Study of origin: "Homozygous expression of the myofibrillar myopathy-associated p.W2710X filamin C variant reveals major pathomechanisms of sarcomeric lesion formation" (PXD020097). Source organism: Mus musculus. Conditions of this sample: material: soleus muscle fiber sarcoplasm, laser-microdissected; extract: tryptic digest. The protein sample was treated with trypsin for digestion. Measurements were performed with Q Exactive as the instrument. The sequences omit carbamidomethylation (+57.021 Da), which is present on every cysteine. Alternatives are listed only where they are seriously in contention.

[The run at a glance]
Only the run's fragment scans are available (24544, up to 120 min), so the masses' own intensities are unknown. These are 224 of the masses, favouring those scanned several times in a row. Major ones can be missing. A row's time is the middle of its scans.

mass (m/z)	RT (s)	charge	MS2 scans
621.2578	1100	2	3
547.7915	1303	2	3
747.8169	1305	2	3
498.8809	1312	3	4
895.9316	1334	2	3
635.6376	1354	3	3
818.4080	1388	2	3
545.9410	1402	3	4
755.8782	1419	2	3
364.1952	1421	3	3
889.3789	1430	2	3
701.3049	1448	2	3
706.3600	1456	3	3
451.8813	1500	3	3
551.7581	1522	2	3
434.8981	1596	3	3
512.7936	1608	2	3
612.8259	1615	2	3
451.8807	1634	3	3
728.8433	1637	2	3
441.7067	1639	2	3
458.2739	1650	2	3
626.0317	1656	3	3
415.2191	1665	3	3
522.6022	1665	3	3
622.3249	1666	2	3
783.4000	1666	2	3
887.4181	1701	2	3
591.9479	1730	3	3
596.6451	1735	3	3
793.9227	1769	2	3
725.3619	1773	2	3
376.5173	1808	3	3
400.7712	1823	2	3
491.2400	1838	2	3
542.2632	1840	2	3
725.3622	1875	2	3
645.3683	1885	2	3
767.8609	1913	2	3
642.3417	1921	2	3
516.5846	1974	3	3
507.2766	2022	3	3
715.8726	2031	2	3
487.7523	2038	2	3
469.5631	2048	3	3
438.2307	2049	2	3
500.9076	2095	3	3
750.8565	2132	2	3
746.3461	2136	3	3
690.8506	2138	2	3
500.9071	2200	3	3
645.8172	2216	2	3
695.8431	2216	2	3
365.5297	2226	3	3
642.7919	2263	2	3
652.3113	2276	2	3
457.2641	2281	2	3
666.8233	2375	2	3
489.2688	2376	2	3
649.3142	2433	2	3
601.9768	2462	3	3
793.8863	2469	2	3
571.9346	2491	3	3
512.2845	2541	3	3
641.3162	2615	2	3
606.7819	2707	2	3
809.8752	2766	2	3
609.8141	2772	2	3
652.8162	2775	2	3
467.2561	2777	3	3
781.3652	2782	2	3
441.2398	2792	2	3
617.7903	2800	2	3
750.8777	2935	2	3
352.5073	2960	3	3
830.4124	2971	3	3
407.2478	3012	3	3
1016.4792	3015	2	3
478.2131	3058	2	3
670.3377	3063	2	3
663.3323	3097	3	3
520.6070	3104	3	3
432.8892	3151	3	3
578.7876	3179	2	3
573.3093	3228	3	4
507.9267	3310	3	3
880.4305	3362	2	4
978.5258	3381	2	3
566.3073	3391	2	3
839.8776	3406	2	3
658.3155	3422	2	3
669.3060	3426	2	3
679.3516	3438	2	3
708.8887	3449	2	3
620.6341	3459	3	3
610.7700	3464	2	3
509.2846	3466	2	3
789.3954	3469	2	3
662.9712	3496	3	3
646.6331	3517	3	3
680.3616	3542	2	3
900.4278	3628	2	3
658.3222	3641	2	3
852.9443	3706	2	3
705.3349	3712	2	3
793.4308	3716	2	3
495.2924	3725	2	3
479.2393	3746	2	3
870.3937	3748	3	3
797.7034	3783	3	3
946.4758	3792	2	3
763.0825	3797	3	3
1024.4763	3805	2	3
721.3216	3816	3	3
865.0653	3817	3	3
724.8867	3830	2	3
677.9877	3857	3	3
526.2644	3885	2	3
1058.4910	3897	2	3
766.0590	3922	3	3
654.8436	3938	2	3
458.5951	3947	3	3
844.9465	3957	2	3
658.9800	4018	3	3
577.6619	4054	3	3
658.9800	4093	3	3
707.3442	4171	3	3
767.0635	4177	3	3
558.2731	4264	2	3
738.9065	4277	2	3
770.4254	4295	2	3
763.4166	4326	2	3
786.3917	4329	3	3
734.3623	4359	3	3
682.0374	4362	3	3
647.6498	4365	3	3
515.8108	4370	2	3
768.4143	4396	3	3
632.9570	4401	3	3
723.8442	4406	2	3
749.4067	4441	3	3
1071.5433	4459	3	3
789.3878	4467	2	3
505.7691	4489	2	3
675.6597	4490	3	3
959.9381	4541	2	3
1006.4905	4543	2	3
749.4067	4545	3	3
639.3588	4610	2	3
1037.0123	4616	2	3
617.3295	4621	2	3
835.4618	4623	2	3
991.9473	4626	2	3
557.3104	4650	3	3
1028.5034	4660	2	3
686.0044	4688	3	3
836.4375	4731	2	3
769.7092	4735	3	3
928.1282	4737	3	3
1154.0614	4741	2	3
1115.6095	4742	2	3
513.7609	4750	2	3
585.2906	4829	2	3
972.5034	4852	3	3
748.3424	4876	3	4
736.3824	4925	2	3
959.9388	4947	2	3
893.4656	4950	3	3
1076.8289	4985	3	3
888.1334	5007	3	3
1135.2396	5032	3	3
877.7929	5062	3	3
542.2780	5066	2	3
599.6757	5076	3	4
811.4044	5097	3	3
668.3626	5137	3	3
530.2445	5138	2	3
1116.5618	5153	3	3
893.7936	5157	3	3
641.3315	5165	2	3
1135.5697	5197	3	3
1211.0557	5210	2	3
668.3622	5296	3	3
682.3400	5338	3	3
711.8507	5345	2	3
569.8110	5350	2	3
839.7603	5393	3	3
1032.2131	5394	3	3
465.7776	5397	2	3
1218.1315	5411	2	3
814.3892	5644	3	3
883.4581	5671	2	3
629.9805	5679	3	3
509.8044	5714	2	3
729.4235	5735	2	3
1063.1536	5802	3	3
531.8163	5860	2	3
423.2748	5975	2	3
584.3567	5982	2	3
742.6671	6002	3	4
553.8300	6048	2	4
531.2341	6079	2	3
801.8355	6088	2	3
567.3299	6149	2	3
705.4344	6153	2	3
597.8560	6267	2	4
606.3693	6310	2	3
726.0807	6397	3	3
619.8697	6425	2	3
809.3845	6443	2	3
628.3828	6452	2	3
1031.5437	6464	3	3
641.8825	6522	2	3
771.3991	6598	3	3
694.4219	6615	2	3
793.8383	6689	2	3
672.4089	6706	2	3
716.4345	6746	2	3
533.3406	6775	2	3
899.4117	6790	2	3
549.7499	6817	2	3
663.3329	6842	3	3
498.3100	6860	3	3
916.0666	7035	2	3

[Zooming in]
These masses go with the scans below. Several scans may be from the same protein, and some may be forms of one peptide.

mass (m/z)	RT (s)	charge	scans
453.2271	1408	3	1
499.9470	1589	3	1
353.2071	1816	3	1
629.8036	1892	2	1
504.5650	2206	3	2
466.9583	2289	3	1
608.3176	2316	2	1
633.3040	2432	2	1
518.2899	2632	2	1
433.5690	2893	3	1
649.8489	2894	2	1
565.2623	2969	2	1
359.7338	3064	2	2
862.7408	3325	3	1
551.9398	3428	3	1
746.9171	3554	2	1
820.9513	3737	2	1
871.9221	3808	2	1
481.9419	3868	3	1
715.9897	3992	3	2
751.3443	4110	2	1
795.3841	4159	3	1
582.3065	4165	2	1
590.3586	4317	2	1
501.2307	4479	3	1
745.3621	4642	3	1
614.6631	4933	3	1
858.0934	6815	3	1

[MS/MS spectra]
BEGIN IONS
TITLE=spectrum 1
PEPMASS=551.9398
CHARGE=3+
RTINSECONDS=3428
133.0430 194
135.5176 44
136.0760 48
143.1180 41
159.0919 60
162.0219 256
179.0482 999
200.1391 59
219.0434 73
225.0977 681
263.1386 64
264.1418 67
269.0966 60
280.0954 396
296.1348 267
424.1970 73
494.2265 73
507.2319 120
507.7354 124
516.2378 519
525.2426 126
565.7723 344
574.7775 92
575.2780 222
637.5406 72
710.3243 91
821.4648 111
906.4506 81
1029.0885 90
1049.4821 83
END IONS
Putative peptide: SHAVWEHTTVLLTC - secure
Protein: Myomesin-3 (Myom3, A2ABU4)
Ions assigned:
- y1, 179.0482
- b2, 225.0977
- b9-H2O²⁺, 516.2378
- y2, 280.0954
- b10-H2O²⁺, 565.7723
- b3, 296.1348
- Imm-C(cam), 133.0430
- b9²⁺, 525.2426
- b10²⁺, 574.7775
- b6, 710.3243
- b9, 1049.4821
- b7²⁺, 424.1970
- Imm-W, 159.0919

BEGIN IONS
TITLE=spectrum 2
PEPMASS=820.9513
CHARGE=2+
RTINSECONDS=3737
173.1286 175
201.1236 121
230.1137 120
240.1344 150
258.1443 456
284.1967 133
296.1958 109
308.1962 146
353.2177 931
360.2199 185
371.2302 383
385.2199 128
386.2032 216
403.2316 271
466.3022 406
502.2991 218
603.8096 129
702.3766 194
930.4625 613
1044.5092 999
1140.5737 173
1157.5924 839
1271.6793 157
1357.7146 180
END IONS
Putative peptide: LGISILNGGNAEVQQK - secure
Protein: Ryanodine receptor 1 (Ryr1, E9PZQ0)
Ions assigned:
- y10, 1044.5092
- b4-H2O, 353.2177
- y11, 1157.5924
- y9, 930.4625
- y2-NH3, 258.1443
- b5-H2O, 466.3022
- b4, 371.2302
- y3, 403.2316
- y4, 502.2991
- y3-NH3, 386.2032
- y6, 702.3766
- y13, 1357.7146
- IS-CO internal, 173.1286
- y11-NH3, 1140.5737
- b3, 284.1967
- y3-H2O, 385.2199
- IS internal, 201.1236

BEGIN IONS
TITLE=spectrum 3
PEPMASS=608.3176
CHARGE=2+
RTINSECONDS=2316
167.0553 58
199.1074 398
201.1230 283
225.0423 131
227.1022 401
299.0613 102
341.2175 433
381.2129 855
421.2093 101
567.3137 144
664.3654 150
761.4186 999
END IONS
Putative peptide: EVPEPPPEPPK - probable
Protein: Ryanodine receptor 1 (Ryr1, E9PZQ0)
Ions assigned:
- y7, 761.4186
- y7²⁺, 381.2129
- y3, 341.2175
- PE internal, 227.1022
- PE-CO internal, 199.1074
- a2, 201.1230
- y6, 664.3654
- y5, 567.3137
- PEPP internal, 421.2093

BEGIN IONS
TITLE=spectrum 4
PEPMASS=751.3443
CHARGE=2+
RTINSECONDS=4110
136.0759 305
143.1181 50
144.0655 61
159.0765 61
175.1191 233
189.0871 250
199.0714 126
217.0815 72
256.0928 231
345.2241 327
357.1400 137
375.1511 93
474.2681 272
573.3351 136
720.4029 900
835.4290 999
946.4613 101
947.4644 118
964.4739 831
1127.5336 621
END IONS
Putative peptide: DTGTYEDFVEGLR - secure
Protein: Myosin light chain 3 (Myl3, P09542)
Ions assigned:
- y7, 835.4290
- y6, 720.4029
- y8, 964.4739
- y9, 1127.5336
- y3, 345.2241
- Imm-Y, 136.0759
- y4, 474.2681
- a2, 189.0871
- y1, 175.1191
- b3-H2O, 256.0928
- b4-H2O, 357.1400
- y5, 573.3351
- b2-H2O, 199.0714
- y8-H2O iso1, 947.4644
- y8-H2O, 946.4613
- b4, 375.1511
- b2, 217.0815
- TG internal, 159.0765

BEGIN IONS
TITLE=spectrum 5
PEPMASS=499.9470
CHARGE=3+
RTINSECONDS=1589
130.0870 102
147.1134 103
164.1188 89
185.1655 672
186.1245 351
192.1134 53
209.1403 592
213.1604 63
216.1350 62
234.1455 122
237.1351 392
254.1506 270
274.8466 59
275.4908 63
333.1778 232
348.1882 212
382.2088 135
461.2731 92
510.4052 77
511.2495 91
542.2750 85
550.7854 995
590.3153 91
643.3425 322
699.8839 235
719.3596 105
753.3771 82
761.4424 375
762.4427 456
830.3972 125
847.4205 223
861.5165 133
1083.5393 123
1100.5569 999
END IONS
Putative peptide: VLGKPK(fo)QEELNSK - probable
Protein: Myosin light chain 3 (Myl3, P09542)
Ions assigned:
- y9, 1100.5569
- y9²⁺, 550.7854
- a2, 185.1655
- GK internal, 186.1245
- y11²⁺, 643.3425
- PK(fo) internal, 254.1506
- y12²⁺, 699.8839
- y7, 847.4205
- y3, 348.1882
- PK(fo)Q internal, 382.2088
- y7-NH3, 830.3972
- y9-NH3, 1083.5393
- y2, 234.1455
- y6, 719.3596
- y1, 147.1134
- y1-NH3, 130.0870
- y4, 461.2731
- y5, 590.3153
- PK(fo)QE internal, 511.2495
- y9-NH3²⁺, 542.2750
- PK(fo)QEEL internal, 753.3771
- b2, 213.1604
- y2-H2O, 216.1350

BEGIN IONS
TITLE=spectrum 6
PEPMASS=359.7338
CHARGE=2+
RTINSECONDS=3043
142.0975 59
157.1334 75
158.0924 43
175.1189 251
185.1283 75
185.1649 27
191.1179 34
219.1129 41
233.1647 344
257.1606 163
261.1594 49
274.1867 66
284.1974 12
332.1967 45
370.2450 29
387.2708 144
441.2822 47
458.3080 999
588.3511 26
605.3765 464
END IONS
Putative peptide: not identified

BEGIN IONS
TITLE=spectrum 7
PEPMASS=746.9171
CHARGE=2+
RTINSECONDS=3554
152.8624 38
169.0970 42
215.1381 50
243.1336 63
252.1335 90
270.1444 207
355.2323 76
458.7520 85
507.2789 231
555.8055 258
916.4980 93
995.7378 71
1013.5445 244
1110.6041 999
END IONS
Putative peptide: PATLPPPAQVQAFR - probable
Protein: Myomesin-3 (Myom3, A2ABU4)
Ions assigned:
- y10, 1110.6041
- y10²⁺, 555.8055
- y9, 1013.5445
- y9²⁺, 507.2789
- b3, 270.1444
- y8, 916.4980
- b3-H2O, 252.1335
- y8²⁺, 458.7520
- TL internal, 215.1381
- b2, 169.0970

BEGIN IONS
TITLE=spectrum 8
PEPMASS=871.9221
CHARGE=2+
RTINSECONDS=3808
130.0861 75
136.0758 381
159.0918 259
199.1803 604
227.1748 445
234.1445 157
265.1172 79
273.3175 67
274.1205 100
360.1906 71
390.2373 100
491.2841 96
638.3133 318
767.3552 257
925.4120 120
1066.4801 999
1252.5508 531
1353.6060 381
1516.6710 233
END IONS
Putative peptide: LIYTWGNQEFEQSK - secure
Protein: Cytochrome b-c1 complex subunit 8 (Uqcrq, Q9CQ69)
Ions assigned:
- y9, 1066.4801
- a2, 199.1803
- y10, 1252.5508
- b2, 227.1748
- Imm-Y, 136.0758
- y11, 1353.6060
- y5, 638.3133
- Imm-W, 159.0918
- y6, 767.3552
- y12, 1516.6710
- y2, 234.1445
- b3, 390.2373
- b4, 491.2841
- YT internal, 265.1172
- y1-NH3, 130.0861

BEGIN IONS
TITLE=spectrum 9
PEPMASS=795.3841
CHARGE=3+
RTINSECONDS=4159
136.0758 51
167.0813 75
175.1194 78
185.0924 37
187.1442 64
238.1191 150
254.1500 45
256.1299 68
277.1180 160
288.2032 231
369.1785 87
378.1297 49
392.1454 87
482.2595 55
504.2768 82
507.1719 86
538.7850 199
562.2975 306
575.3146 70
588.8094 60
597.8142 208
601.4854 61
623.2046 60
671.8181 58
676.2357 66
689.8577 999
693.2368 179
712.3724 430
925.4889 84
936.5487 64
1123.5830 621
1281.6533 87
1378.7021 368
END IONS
Putative peptide: N(deam)DFEDAVTIPSAPTNVHASEIR - probable
Protein: Myomesin-3 (Myom3, A2ABU4)
Ions assigned:
- y13²⁺, 689.8577
- y10, 1123.5830
- y6, 712.3724
- y13, 1378.7021
- y10²⁺, 562.2975
- y2, 288.2032
- y11²⁺, 597.8142
- b6, 693.2368
- FE internal, 277.1180
- PSA-H2O internal, 238.1191
- DFE internal, 392.1454
- y12, 1281.6533
- b4, 507.1719
- y8, 925.4889
- y4, 504.2768
- y1, 175.1194
- PS-H2O internal, 167.0813
- y5, 575.3146
- PSA internal, 256.1299
- y11-H2O²⁺, 588.8094
- b3, 378.1297
- PS internal, 185.0924

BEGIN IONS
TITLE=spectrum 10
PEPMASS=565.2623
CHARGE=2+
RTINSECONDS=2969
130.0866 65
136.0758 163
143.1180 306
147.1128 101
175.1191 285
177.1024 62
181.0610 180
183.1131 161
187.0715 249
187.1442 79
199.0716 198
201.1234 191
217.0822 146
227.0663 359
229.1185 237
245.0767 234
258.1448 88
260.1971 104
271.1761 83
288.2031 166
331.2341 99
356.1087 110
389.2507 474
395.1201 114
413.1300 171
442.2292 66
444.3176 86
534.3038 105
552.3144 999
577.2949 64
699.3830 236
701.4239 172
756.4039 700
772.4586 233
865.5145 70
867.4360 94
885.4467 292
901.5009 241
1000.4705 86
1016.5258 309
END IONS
Putative peptide: EDEGFYTIR - secure
Protein: Myomesin-3 (Myom3, A2ABU4)
Ions assigned:
- y4, 552.3144
- y6, 756.4039
- y3, 389.2507
- b2-H2O, 227.0663
- y7, 885.4467
- y1, 175.1191
- EG internal, 187.0715
- y5, 699.3830
- b2, 245.0767
- b4-H2O, 413.1300
- y2, 288.2031
- Imm-Y, 136.0758
- a2, 217.0822
- b3-H2O, 356.1087
- y4-H2O, 534.3038
- y7-H2O, 867.4360
- y8, 1000.4705
- y2-NH3, 271.1761
Apparently also in the isolation window: LDEAEQLALK, 2+, precursor 565.31. Ions: y1 147.1128, b2 229.1185, y2 260.1971, y3 331.2341, y4 444.3176, y6 701.4239, y7 772.4586, y8 901.5009, y9 1016.5258

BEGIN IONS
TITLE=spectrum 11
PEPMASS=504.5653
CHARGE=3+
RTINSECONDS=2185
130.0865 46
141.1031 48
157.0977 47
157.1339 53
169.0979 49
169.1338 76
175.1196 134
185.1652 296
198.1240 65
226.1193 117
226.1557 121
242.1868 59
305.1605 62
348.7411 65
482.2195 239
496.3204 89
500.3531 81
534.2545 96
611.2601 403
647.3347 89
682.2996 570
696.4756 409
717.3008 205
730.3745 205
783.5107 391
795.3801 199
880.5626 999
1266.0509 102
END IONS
Putative peptide: no peptide assigned

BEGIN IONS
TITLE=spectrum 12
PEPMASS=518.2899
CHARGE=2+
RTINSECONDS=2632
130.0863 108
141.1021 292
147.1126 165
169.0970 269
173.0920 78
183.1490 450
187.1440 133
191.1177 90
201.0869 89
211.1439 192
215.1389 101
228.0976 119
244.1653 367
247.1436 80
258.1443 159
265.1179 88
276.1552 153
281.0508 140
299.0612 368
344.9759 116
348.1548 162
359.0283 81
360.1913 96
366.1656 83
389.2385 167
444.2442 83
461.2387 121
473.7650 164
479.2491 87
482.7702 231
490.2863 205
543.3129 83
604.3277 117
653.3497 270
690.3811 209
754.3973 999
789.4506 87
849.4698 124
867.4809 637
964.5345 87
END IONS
Putative peptide: APLTYTLEK - secure
Protein: Myomesin-3 (Myom3, A2ABU4)
Ions assigned:
- y6, 754.3973
- y7, 867.4809
- PL-CO internal, 183.1490
- a2, 141.1021
- y5, 653.3497
- b2, 169.0970
- y8²⁺, 482.7702
- y4, 490.2863
- PL internal, 211.1439
- y3, 389.2385
- y1, 147.1126
- y8-H2O²⁺, 473.7650
- TYT-H2O internal, 348.1548
- y2-H2O, 258.1443
- y2, 276.1552
- LT-CO internal, 187.1440
- y7-H2O, 849.4698
- y1-NH3, 130.0863
- LT internal, 215.1389
- TY internal, 265.1179
- y8, 964.5345
- LTYT internal, 479.2491
- TYT internal, 366.1656

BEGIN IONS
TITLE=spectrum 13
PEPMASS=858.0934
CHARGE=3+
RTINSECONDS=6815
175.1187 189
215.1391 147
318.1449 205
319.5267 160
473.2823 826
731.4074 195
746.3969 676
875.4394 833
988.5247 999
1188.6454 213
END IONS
Putative peptide: AYTISVSSVEDTMSLLECLGQIR - probable
Protein: Ryanodine receptor 1 (Ryr1, E9PZQ0)
Ions assigned:
- y8, 988.5247
- y7, 875.4394
- y4, 473.2823
- y6, 746.3969
- y10, 1188.6454
- b3-H2O, 318.1449
- y1, 175.1187
- TI internal, 215.1391

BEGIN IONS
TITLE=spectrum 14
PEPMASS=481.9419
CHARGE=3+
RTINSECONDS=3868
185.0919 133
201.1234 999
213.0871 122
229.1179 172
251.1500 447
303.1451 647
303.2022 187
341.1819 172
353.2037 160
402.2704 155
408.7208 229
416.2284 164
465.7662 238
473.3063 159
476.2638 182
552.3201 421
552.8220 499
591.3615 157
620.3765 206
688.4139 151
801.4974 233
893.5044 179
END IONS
Putative peptide: KPDPLHQLVLHF - probable
Protein: Ryanodine receptor 1 (Ryr1, E9PZQ0)
Ions assigned:
- y2, 303.1451
- y9²⁺ iso1, 552.8220
- y9²⁺, 552.3201
- b7²⁺, 408.7208
- prec-NH3³⁺, 476.2638
- y7, 893.5044
- b3, 341.1819
- y3, 416.2284
- PLHQLV internal, 688.4139

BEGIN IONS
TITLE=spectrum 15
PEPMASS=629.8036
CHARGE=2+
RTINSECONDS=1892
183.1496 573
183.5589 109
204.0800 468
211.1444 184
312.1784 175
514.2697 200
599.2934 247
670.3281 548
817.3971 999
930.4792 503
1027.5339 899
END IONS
Putative peptide: CAPLFAGTEHR - secure
Protein: Ryanodine receptor 1 (Ryr1, E9PZQ0)
Ions assigned:
- y7, 817.3971
- y9, 1027.5339
- PL-CO internal, 183.1496
- y6, 670.3281
- y8, 930.4792
- a2, 204.0800
- y5, 599.2934
- y9²⁺, 514.2697
- PL internal, 211.1444
- y2, 312.1784

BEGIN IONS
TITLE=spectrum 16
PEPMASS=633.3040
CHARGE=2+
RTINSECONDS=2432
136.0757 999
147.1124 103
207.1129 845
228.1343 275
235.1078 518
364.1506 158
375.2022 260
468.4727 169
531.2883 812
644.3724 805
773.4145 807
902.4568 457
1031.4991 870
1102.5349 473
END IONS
Putative peptide: YAEEELEQVR - secure
Protein: Stromal interaction molecule 1 (Stim1, P70302)
Ions assigned:
- Imm-Y, 136.0757
- y8, 1031.4991
- a2, 207.1129
- y4, 531.2883
- y6, 773.4145
- y5, 644.3724
- b2, 235.1078
- y9, 1102.5349
- y7, 902.4568
- QV internal, 228.1343
- b3, 364.1506

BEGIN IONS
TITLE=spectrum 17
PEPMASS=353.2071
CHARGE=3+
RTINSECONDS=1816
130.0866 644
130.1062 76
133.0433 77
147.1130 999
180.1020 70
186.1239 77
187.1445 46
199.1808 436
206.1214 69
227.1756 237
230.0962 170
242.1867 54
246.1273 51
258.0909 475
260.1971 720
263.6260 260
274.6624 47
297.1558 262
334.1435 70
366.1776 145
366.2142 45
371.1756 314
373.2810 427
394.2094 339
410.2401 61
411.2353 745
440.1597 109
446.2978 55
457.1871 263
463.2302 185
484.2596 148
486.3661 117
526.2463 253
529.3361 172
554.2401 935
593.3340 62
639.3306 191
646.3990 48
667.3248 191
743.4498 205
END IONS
Putative peptide: EGKPCIIIK - secure
Protein: Sodium/potassium-transporting ATPase subunit beta-1 (Atp1b1, P14094)
Ions assigned:
- y1, 147.1130
- b5-H2O, 554.2401
- y2, 260.1971
- y1-NH3, 130.0866
- PC internal, 258.0909
- II-CO internal, 199.1808
- y3, 373.2810
- b4-H2O, 394.2094
- PCI internal, 371.1756
- b3-H2O, 297.1558
- II internal, 227.1756
- y6, 743.4498
- b6-H2O, 667.3248
- PC-CO internal, 230.0962
- PCII internal, 484.2596
- y4, 486.3661
- Imm-C(cam), 133.0433
- GK internal, 186.1239
- y2-H2O, 242.1867
- y5, 646.3990
- y3²⁺, 187.1445

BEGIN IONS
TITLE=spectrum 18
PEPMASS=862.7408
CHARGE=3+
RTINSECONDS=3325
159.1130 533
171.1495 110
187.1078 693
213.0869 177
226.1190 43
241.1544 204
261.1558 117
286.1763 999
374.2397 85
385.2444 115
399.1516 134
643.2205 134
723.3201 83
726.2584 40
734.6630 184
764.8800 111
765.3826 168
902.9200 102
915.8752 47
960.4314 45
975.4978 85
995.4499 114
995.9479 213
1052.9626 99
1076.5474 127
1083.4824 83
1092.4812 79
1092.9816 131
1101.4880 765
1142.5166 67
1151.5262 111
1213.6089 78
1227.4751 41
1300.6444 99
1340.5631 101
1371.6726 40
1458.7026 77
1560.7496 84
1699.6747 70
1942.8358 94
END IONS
Putative peptide: SVVVPDADEDTSASHTLTEEELNK - secure
Protein: Myomesin-3 (Myom3, A2ABU4)
Ions assigned:
- b3, 286.1763
- y20²⁺, 1101.4880
- b2, 187.1078
- a2, 159.1130
- y18²⁺ iso1, 995.9479
- PD internal, 213.0869
- b8-H2O, 765.3826
- PDAD internal, 399.1516
- PDADED internal, 643.2205
- y20-NH3²⁺, 1092.9816
- y9, 1076.5474
- y2, 261.1558
- b4, 385.2444
- y18²⁺, 995.4499
- y19²⁺, 1052.9626
- y11, 1300.6444
- y3, 374.2397
- y8, 975.4978
- y20-H2O²⁺, 1092.4812
- y10, 1213.6089
- y13, 1458.7026
- y21-NH3²⁺, 1142.5166
- y12, 1371.6726

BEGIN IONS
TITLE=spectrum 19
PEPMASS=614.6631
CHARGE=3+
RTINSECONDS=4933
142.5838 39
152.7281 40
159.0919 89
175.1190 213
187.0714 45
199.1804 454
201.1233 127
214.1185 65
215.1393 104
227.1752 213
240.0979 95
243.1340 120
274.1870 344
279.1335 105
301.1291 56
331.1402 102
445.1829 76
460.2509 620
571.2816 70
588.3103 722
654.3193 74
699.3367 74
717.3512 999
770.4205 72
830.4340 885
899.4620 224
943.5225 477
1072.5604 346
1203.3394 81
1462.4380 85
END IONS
Putative peptide: LISGWNVEILEQGEVR - secure
Protein: Myomesin-3 (Myom3, A2ABU4)
Ions assigned:
- y6, 717.3512
- y7, 830.4340
- y5, 588.3103
- y4, 460.2509
- y8, 943.5225
- a2, 199.1804
- y9, 1072.5604
- y2, 274.1870
- b8, 899.4620
- b2, 227.1752
- y1, 175.1190
- IS internal, 201.1233
- EI internal, 243.1340
- EI-CO internal, 215.1393
- SGW internal, 331.1402
- Imm-W, 159.0919
- SGWN internal, 445.1829
- y6-H2O, 699.3367
- b6-NH3, 654.3193
- b7, 770.4205
- y5-NH3, 571.2816
- NV internal, 214.1185
- WN internal, 301.1291
- GE internal, 187.0714

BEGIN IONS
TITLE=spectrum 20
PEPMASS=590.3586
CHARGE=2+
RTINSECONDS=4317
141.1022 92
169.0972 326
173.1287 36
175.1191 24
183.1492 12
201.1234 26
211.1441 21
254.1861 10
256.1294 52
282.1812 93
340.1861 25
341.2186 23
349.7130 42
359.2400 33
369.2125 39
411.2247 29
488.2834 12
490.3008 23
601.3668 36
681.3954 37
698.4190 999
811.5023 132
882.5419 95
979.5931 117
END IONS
Putative peptide: LSPAIPLEALR - secure
Protein: Ryanodine receptor 1 (Ryr1, E9PZQ0)
Ions assigned:
- y6, 698.4190
- PA internal, 169.0972
- y7, 811.5023
- y9, 979.5931
- y8, 882.5419
- PAI internal, 282.1812
- PA-CO internal, 141.1022
- SPA internal, 256.1294
- y6²⁺, 349.7130
- b4, 369.2125
- y6-NH3, 681.3954
- y5, 601.3668
- a2, 173.1287
- y3, 359.2400
- PLEA internal, 411.2247
- b2, 201.1234
- PLE internal, 340.1861
- y1, 175.1191
- y9²⁺, 490.3008
- a4, 341.2186
- IP internal, 211.1441
- y4, 488.2834
- IP-CO internal, 183.1492

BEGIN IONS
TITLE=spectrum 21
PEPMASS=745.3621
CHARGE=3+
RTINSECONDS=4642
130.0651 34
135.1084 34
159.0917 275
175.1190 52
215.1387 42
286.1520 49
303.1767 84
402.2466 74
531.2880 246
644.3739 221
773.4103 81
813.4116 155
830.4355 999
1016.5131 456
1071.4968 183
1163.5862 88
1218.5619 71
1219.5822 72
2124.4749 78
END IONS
Putative peptide: KEEAGGAGLEEFWGELEVQR - secure
Protein: Ryanodine receptor 1 (Ryr1, E9PZQ0)
Ions assigned:
- y7, 830.4355
- y8, 1016.5131
- Imm-W, 159.0917
- y4, 531.2880
- y5, 644.3739
- b11, 1071.4968
- b9, 813.4116
- y9, 1163.5862
- y2, 303.1767
- y6, 773.4103
- y3, 402.2466
- b12, 1218.5619
- y1, 175.1190
- y2-NH3, 286.1520

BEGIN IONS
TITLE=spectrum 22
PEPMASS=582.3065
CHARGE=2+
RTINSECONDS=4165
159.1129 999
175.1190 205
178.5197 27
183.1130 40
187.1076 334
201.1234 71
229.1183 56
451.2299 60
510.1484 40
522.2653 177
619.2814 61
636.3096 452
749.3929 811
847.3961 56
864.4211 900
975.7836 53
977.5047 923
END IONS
Putative peptide: SVLDLNAFER - secure
Protein: Ryanodine receptor 1 (Ryr1, E9PZQ0) (or a close relative)
Ions assigned:
- a2, 159.1129
- y8, 977.5047
- y7, 864.4211
- y6, 749.3929
- y5, 636.3096
- b2, 187.1076
- y1, 175.1190
- y4, 522.2653
- LD-CO internal, 201.1234
- y5-NH3, 619.2814
- y3, 451.2299
- LD internal, 229.1183
- y7-NH3, 847.3961

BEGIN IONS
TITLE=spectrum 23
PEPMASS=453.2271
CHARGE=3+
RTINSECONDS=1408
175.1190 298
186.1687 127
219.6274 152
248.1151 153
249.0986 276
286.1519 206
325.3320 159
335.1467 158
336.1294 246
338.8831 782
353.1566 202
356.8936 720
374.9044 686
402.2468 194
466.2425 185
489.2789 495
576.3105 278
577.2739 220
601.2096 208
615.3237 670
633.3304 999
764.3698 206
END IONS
Putative peptide: QHSLQMGSSVQR - secure
Protein: Myomesin-3 (Myom3, A2ABU4)
Ions assigned:
- y6, 633.3304
- y6-H2O, 615.3237
- y4, 489.2789
- y1, 175.1190
- y5, 576.3105
- b2-NH3, 249.0986
- b3-NH3, 336.1294
- b5-NH3, 577.2739
- y7, 764.3698
- y2-NH3, 286.1519
- b3, 353.1566
- y3, 402.2468
- b4, 466.2425
- b3-H2O, 335.1467
- b2-H2O, 248.1151

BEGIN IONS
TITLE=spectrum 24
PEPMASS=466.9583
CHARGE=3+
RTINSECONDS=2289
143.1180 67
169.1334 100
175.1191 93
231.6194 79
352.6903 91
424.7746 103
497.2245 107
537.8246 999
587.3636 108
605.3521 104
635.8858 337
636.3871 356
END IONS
Putative peptide: KPVPEILPRPPR - probable
Protein: Voltage-dependent L-type calcium channel subunit alpha-1S (Cacna1s, Q02789)
Ions assigned:
- y9²⁺, 537.8246
- y11²⁺ iso1, 636.3871
- y11²⁺, 635.8858
- y10²⁺, 587.3636
- y5-NH3, 605.3521
- y7²⁺, 424.7746
- y1, 175.1191

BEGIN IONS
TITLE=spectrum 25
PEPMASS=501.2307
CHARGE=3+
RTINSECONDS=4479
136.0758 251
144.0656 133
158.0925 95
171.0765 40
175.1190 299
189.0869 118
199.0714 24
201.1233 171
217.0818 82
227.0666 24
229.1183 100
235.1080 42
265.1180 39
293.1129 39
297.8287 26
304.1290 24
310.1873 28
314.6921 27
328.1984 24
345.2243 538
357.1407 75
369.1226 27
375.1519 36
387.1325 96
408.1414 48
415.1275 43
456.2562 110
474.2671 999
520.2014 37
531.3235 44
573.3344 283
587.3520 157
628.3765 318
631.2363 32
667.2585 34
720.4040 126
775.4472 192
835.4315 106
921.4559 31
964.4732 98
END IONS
The same neutral mass as scan 4, at another charge, but 6 min later. Shared peaks include that scan's b4, y1, y3, y4, y5, y6, y7 and y8.
Putative peptide: DTGTYEDFVEGLR - secure
Protein: Myosin light chain 3 (Myl3, P09542)
Ions assigned:
- y4, 474.2671
- y3, 345.2243
- y1, 175.1190
- y5, 573.3344
- Imm-Y, 136.0758
- VE-CO internal, 201.1233
- y6, 720.4040
- a2, 189.0869
- y4-H2O, 456.2562
- y7, 835.4315
- VE internal, 229.1183
- y8, 964.4732
- y1-NH3, 158.0925
- b2, 217.0818
- b4-H2O, 357.1407
- YED internal, 408.1414
- TY internal, 265.1180
- YE internal, 293.1129
- b5-H2O, 520.2014
- b4, 375.1519
- b6, 667.2585
- b2-H2O, 199.0714
- y3-NH3, 328.1984

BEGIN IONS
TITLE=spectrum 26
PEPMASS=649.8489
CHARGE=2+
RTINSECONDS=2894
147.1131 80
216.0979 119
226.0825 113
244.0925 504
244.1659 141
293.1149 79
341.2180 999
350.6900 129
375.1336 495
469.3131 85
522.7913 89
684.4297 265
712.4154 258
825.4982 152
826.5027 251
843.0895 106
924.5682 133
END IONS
Putative peptide: NEMVIGWKPPK - secure
Protein: Myomesin-3 (Myom3, A2ABU4)
Ions assigned:
- y3, 341.2180
- b2, 244.0925
- b3, 375.1336
- y6, 712.4154
- y7, 825.4982
- y2, 244.1659
- y8, 924.5682
- a2, 216.0979
- b2-H2O, 226.0825
- y4, 469.3131
- y1, 147.1131

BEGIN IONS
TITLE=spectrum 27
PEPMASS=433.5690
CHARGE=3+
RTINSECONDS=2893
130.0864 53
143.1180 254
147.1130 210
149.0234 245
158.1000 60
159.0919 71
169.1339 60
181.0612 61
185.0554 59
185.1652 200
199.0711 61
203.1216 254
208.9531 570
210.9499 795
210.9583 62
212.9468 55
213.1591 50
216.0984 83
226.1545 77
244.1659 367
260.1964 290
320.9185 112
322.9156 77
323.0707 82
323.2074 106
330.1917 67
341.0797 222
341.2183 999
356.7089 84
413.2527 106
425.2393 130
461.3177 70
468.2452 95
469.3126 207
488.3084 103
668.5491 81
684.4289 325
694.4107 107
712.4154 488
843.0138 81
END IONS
The same neutral mass as scan 26, in a different charge state and at about the same time. Recurring here: that scan's y1, y2, y3, y4 and y6.
Putative peptide: NEMVIGWKPPK - secure
Protein: Myomesin-3 (Myom3, A2ABU4)
Ions assigned:
- y3, 341.2183
- y6, 712.4154
- y2, 244.1659
- y1, 147.1130
- y4, 469.3126
- y7²⁺, 413.2527
- y3-H2O, 323.2074
- y6²⁺, 356.7089
- a2, 216.0984
- y2-H2O, 226.1545
- Imm-W, 159.0919
- y1-NH3, 130.0864

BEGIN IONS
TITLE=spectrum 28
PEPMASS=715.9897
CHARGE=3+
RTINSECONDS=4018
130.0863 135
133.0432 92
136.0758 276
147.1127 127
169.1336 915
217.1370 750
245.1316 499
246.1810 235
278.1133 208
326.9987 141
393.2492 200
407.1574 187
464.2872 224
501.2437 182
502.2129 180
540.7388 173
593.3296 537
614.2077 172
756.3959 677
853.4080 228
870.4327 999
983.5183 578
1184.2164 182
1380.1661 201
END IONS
Putative peptide: LMAGQEDSNGCINYEAFVK - secure
Protein: Myosin light chain 3 (Myl3, P09542)
Ions assigned:
- y7, 870.4327
- a2, 217.1370
- y6, 756.3959
- y8, 983.5183
- y5, 593.3296
- b2, 245.1316
- Imm-Y, 136.0758
- y2, 246.1810
- y7-NH3, 853.4080
- y4, 464.2872
- NY internal, 278.1133
- y3, 393.2492
- NYE internal, 407.1574
- b5, 501.2437
- y1-NH3, 130.0863
- y1, 147.1127
- Imm-C(cam), 133.0432

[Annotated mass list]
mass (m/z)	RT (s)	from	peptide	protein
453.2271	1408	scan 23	QHSLQMGSSVQR	Myom3
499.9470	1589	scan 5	VLGKPK(fo)QEELNSK	Myl3
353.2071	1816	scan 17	EGKPCIIIK	Atp1b1
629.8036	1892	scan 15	CAPLFAGTEHR	Ryr1
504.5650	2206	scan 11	unlabelled	-
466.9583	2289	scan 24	KPVPEILPRPPR	Cacna1s
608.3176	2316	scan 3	EVPEPPPEPPK	Ryr1
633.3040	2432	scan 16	YAEEELEQVR	Stim1
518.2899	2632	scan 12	APLTYTLEK	Myom3
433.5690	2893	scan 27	NEMVIGWKPPK	Myom3
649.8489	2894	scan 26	NEMVIGWKPPK	Myom3
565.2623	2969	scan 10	EDEGFYTIR	Myom3
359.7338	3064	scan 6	unlabelled	-
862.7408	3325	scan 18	SVVVPDADEDTSASHTLTEEELNK	Myom3
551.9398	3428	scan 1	SHAVWEHTTVLLTC	Myom3
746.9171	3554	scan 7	PATLPPPAQVQAFR	Myom3
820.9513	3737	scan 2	LGISILNGGNAEVQQK	Ryr1
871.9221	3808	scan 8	LIYTWGNQEFEQSK	Uqcrq
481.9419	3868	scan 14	KPDPLHQLVLHF	Ryr1
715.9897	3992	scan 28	LMAGQEDSNGCINYEAFVK	Myl3
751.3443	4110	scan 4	DTGTYEDFVEGLR	Myl3
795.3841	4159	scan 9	N(deam)DFEDAVTIPSAPTNVHASEIR	Myom3
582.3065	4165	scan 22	SVLDLNAFER	Ryr1 (or a close relative)
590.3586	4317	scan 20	LSPAIPLEALR	Ryr1
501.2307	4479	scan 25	DTGTYEDFVEGLR	Myl3
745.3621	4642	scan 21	KEEAGGAGLEEFWGELEVQR	Ryr1
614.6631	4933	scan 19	LISGWNVEILEQGEVR	Myom3
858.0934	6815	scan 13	AYTISVSSVEDTMSLLECLGQIR	Ryr1

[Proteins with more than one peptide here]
- Scans 1, 7, 9, 10, 12, 18, 19, 23, 26 and 27: 9 peptides of Myomesin-3 (Myom3, A2ABU4). These scans cover residues 37-48, 162-175, 339-347, 493-514, 531-539, 600-613, 716-726, 972-995 and 1010-1025 of its 1439 residues.
- Scans 2, 3, 13, 14, 15, 20, 21 and 22: 8 peptides of Ryanodine receptor 1 (Ryr1, E9PZQ0). These scans cover residues 1800-1810, 2142-2164, 2566-2576, 3695-3706, 3803-3818, 3843-3852, 4507-4517 and 4527-4546 of its 5035 residues. 1 of the peptides could also come from a close relative.
- Scans 4, 5, 25 and 28: 3 peptides of Myosin light chain 3 (Myl3, P09542). These scans cover residues 104-116, 135-147 and 181-199 of its 204 residues.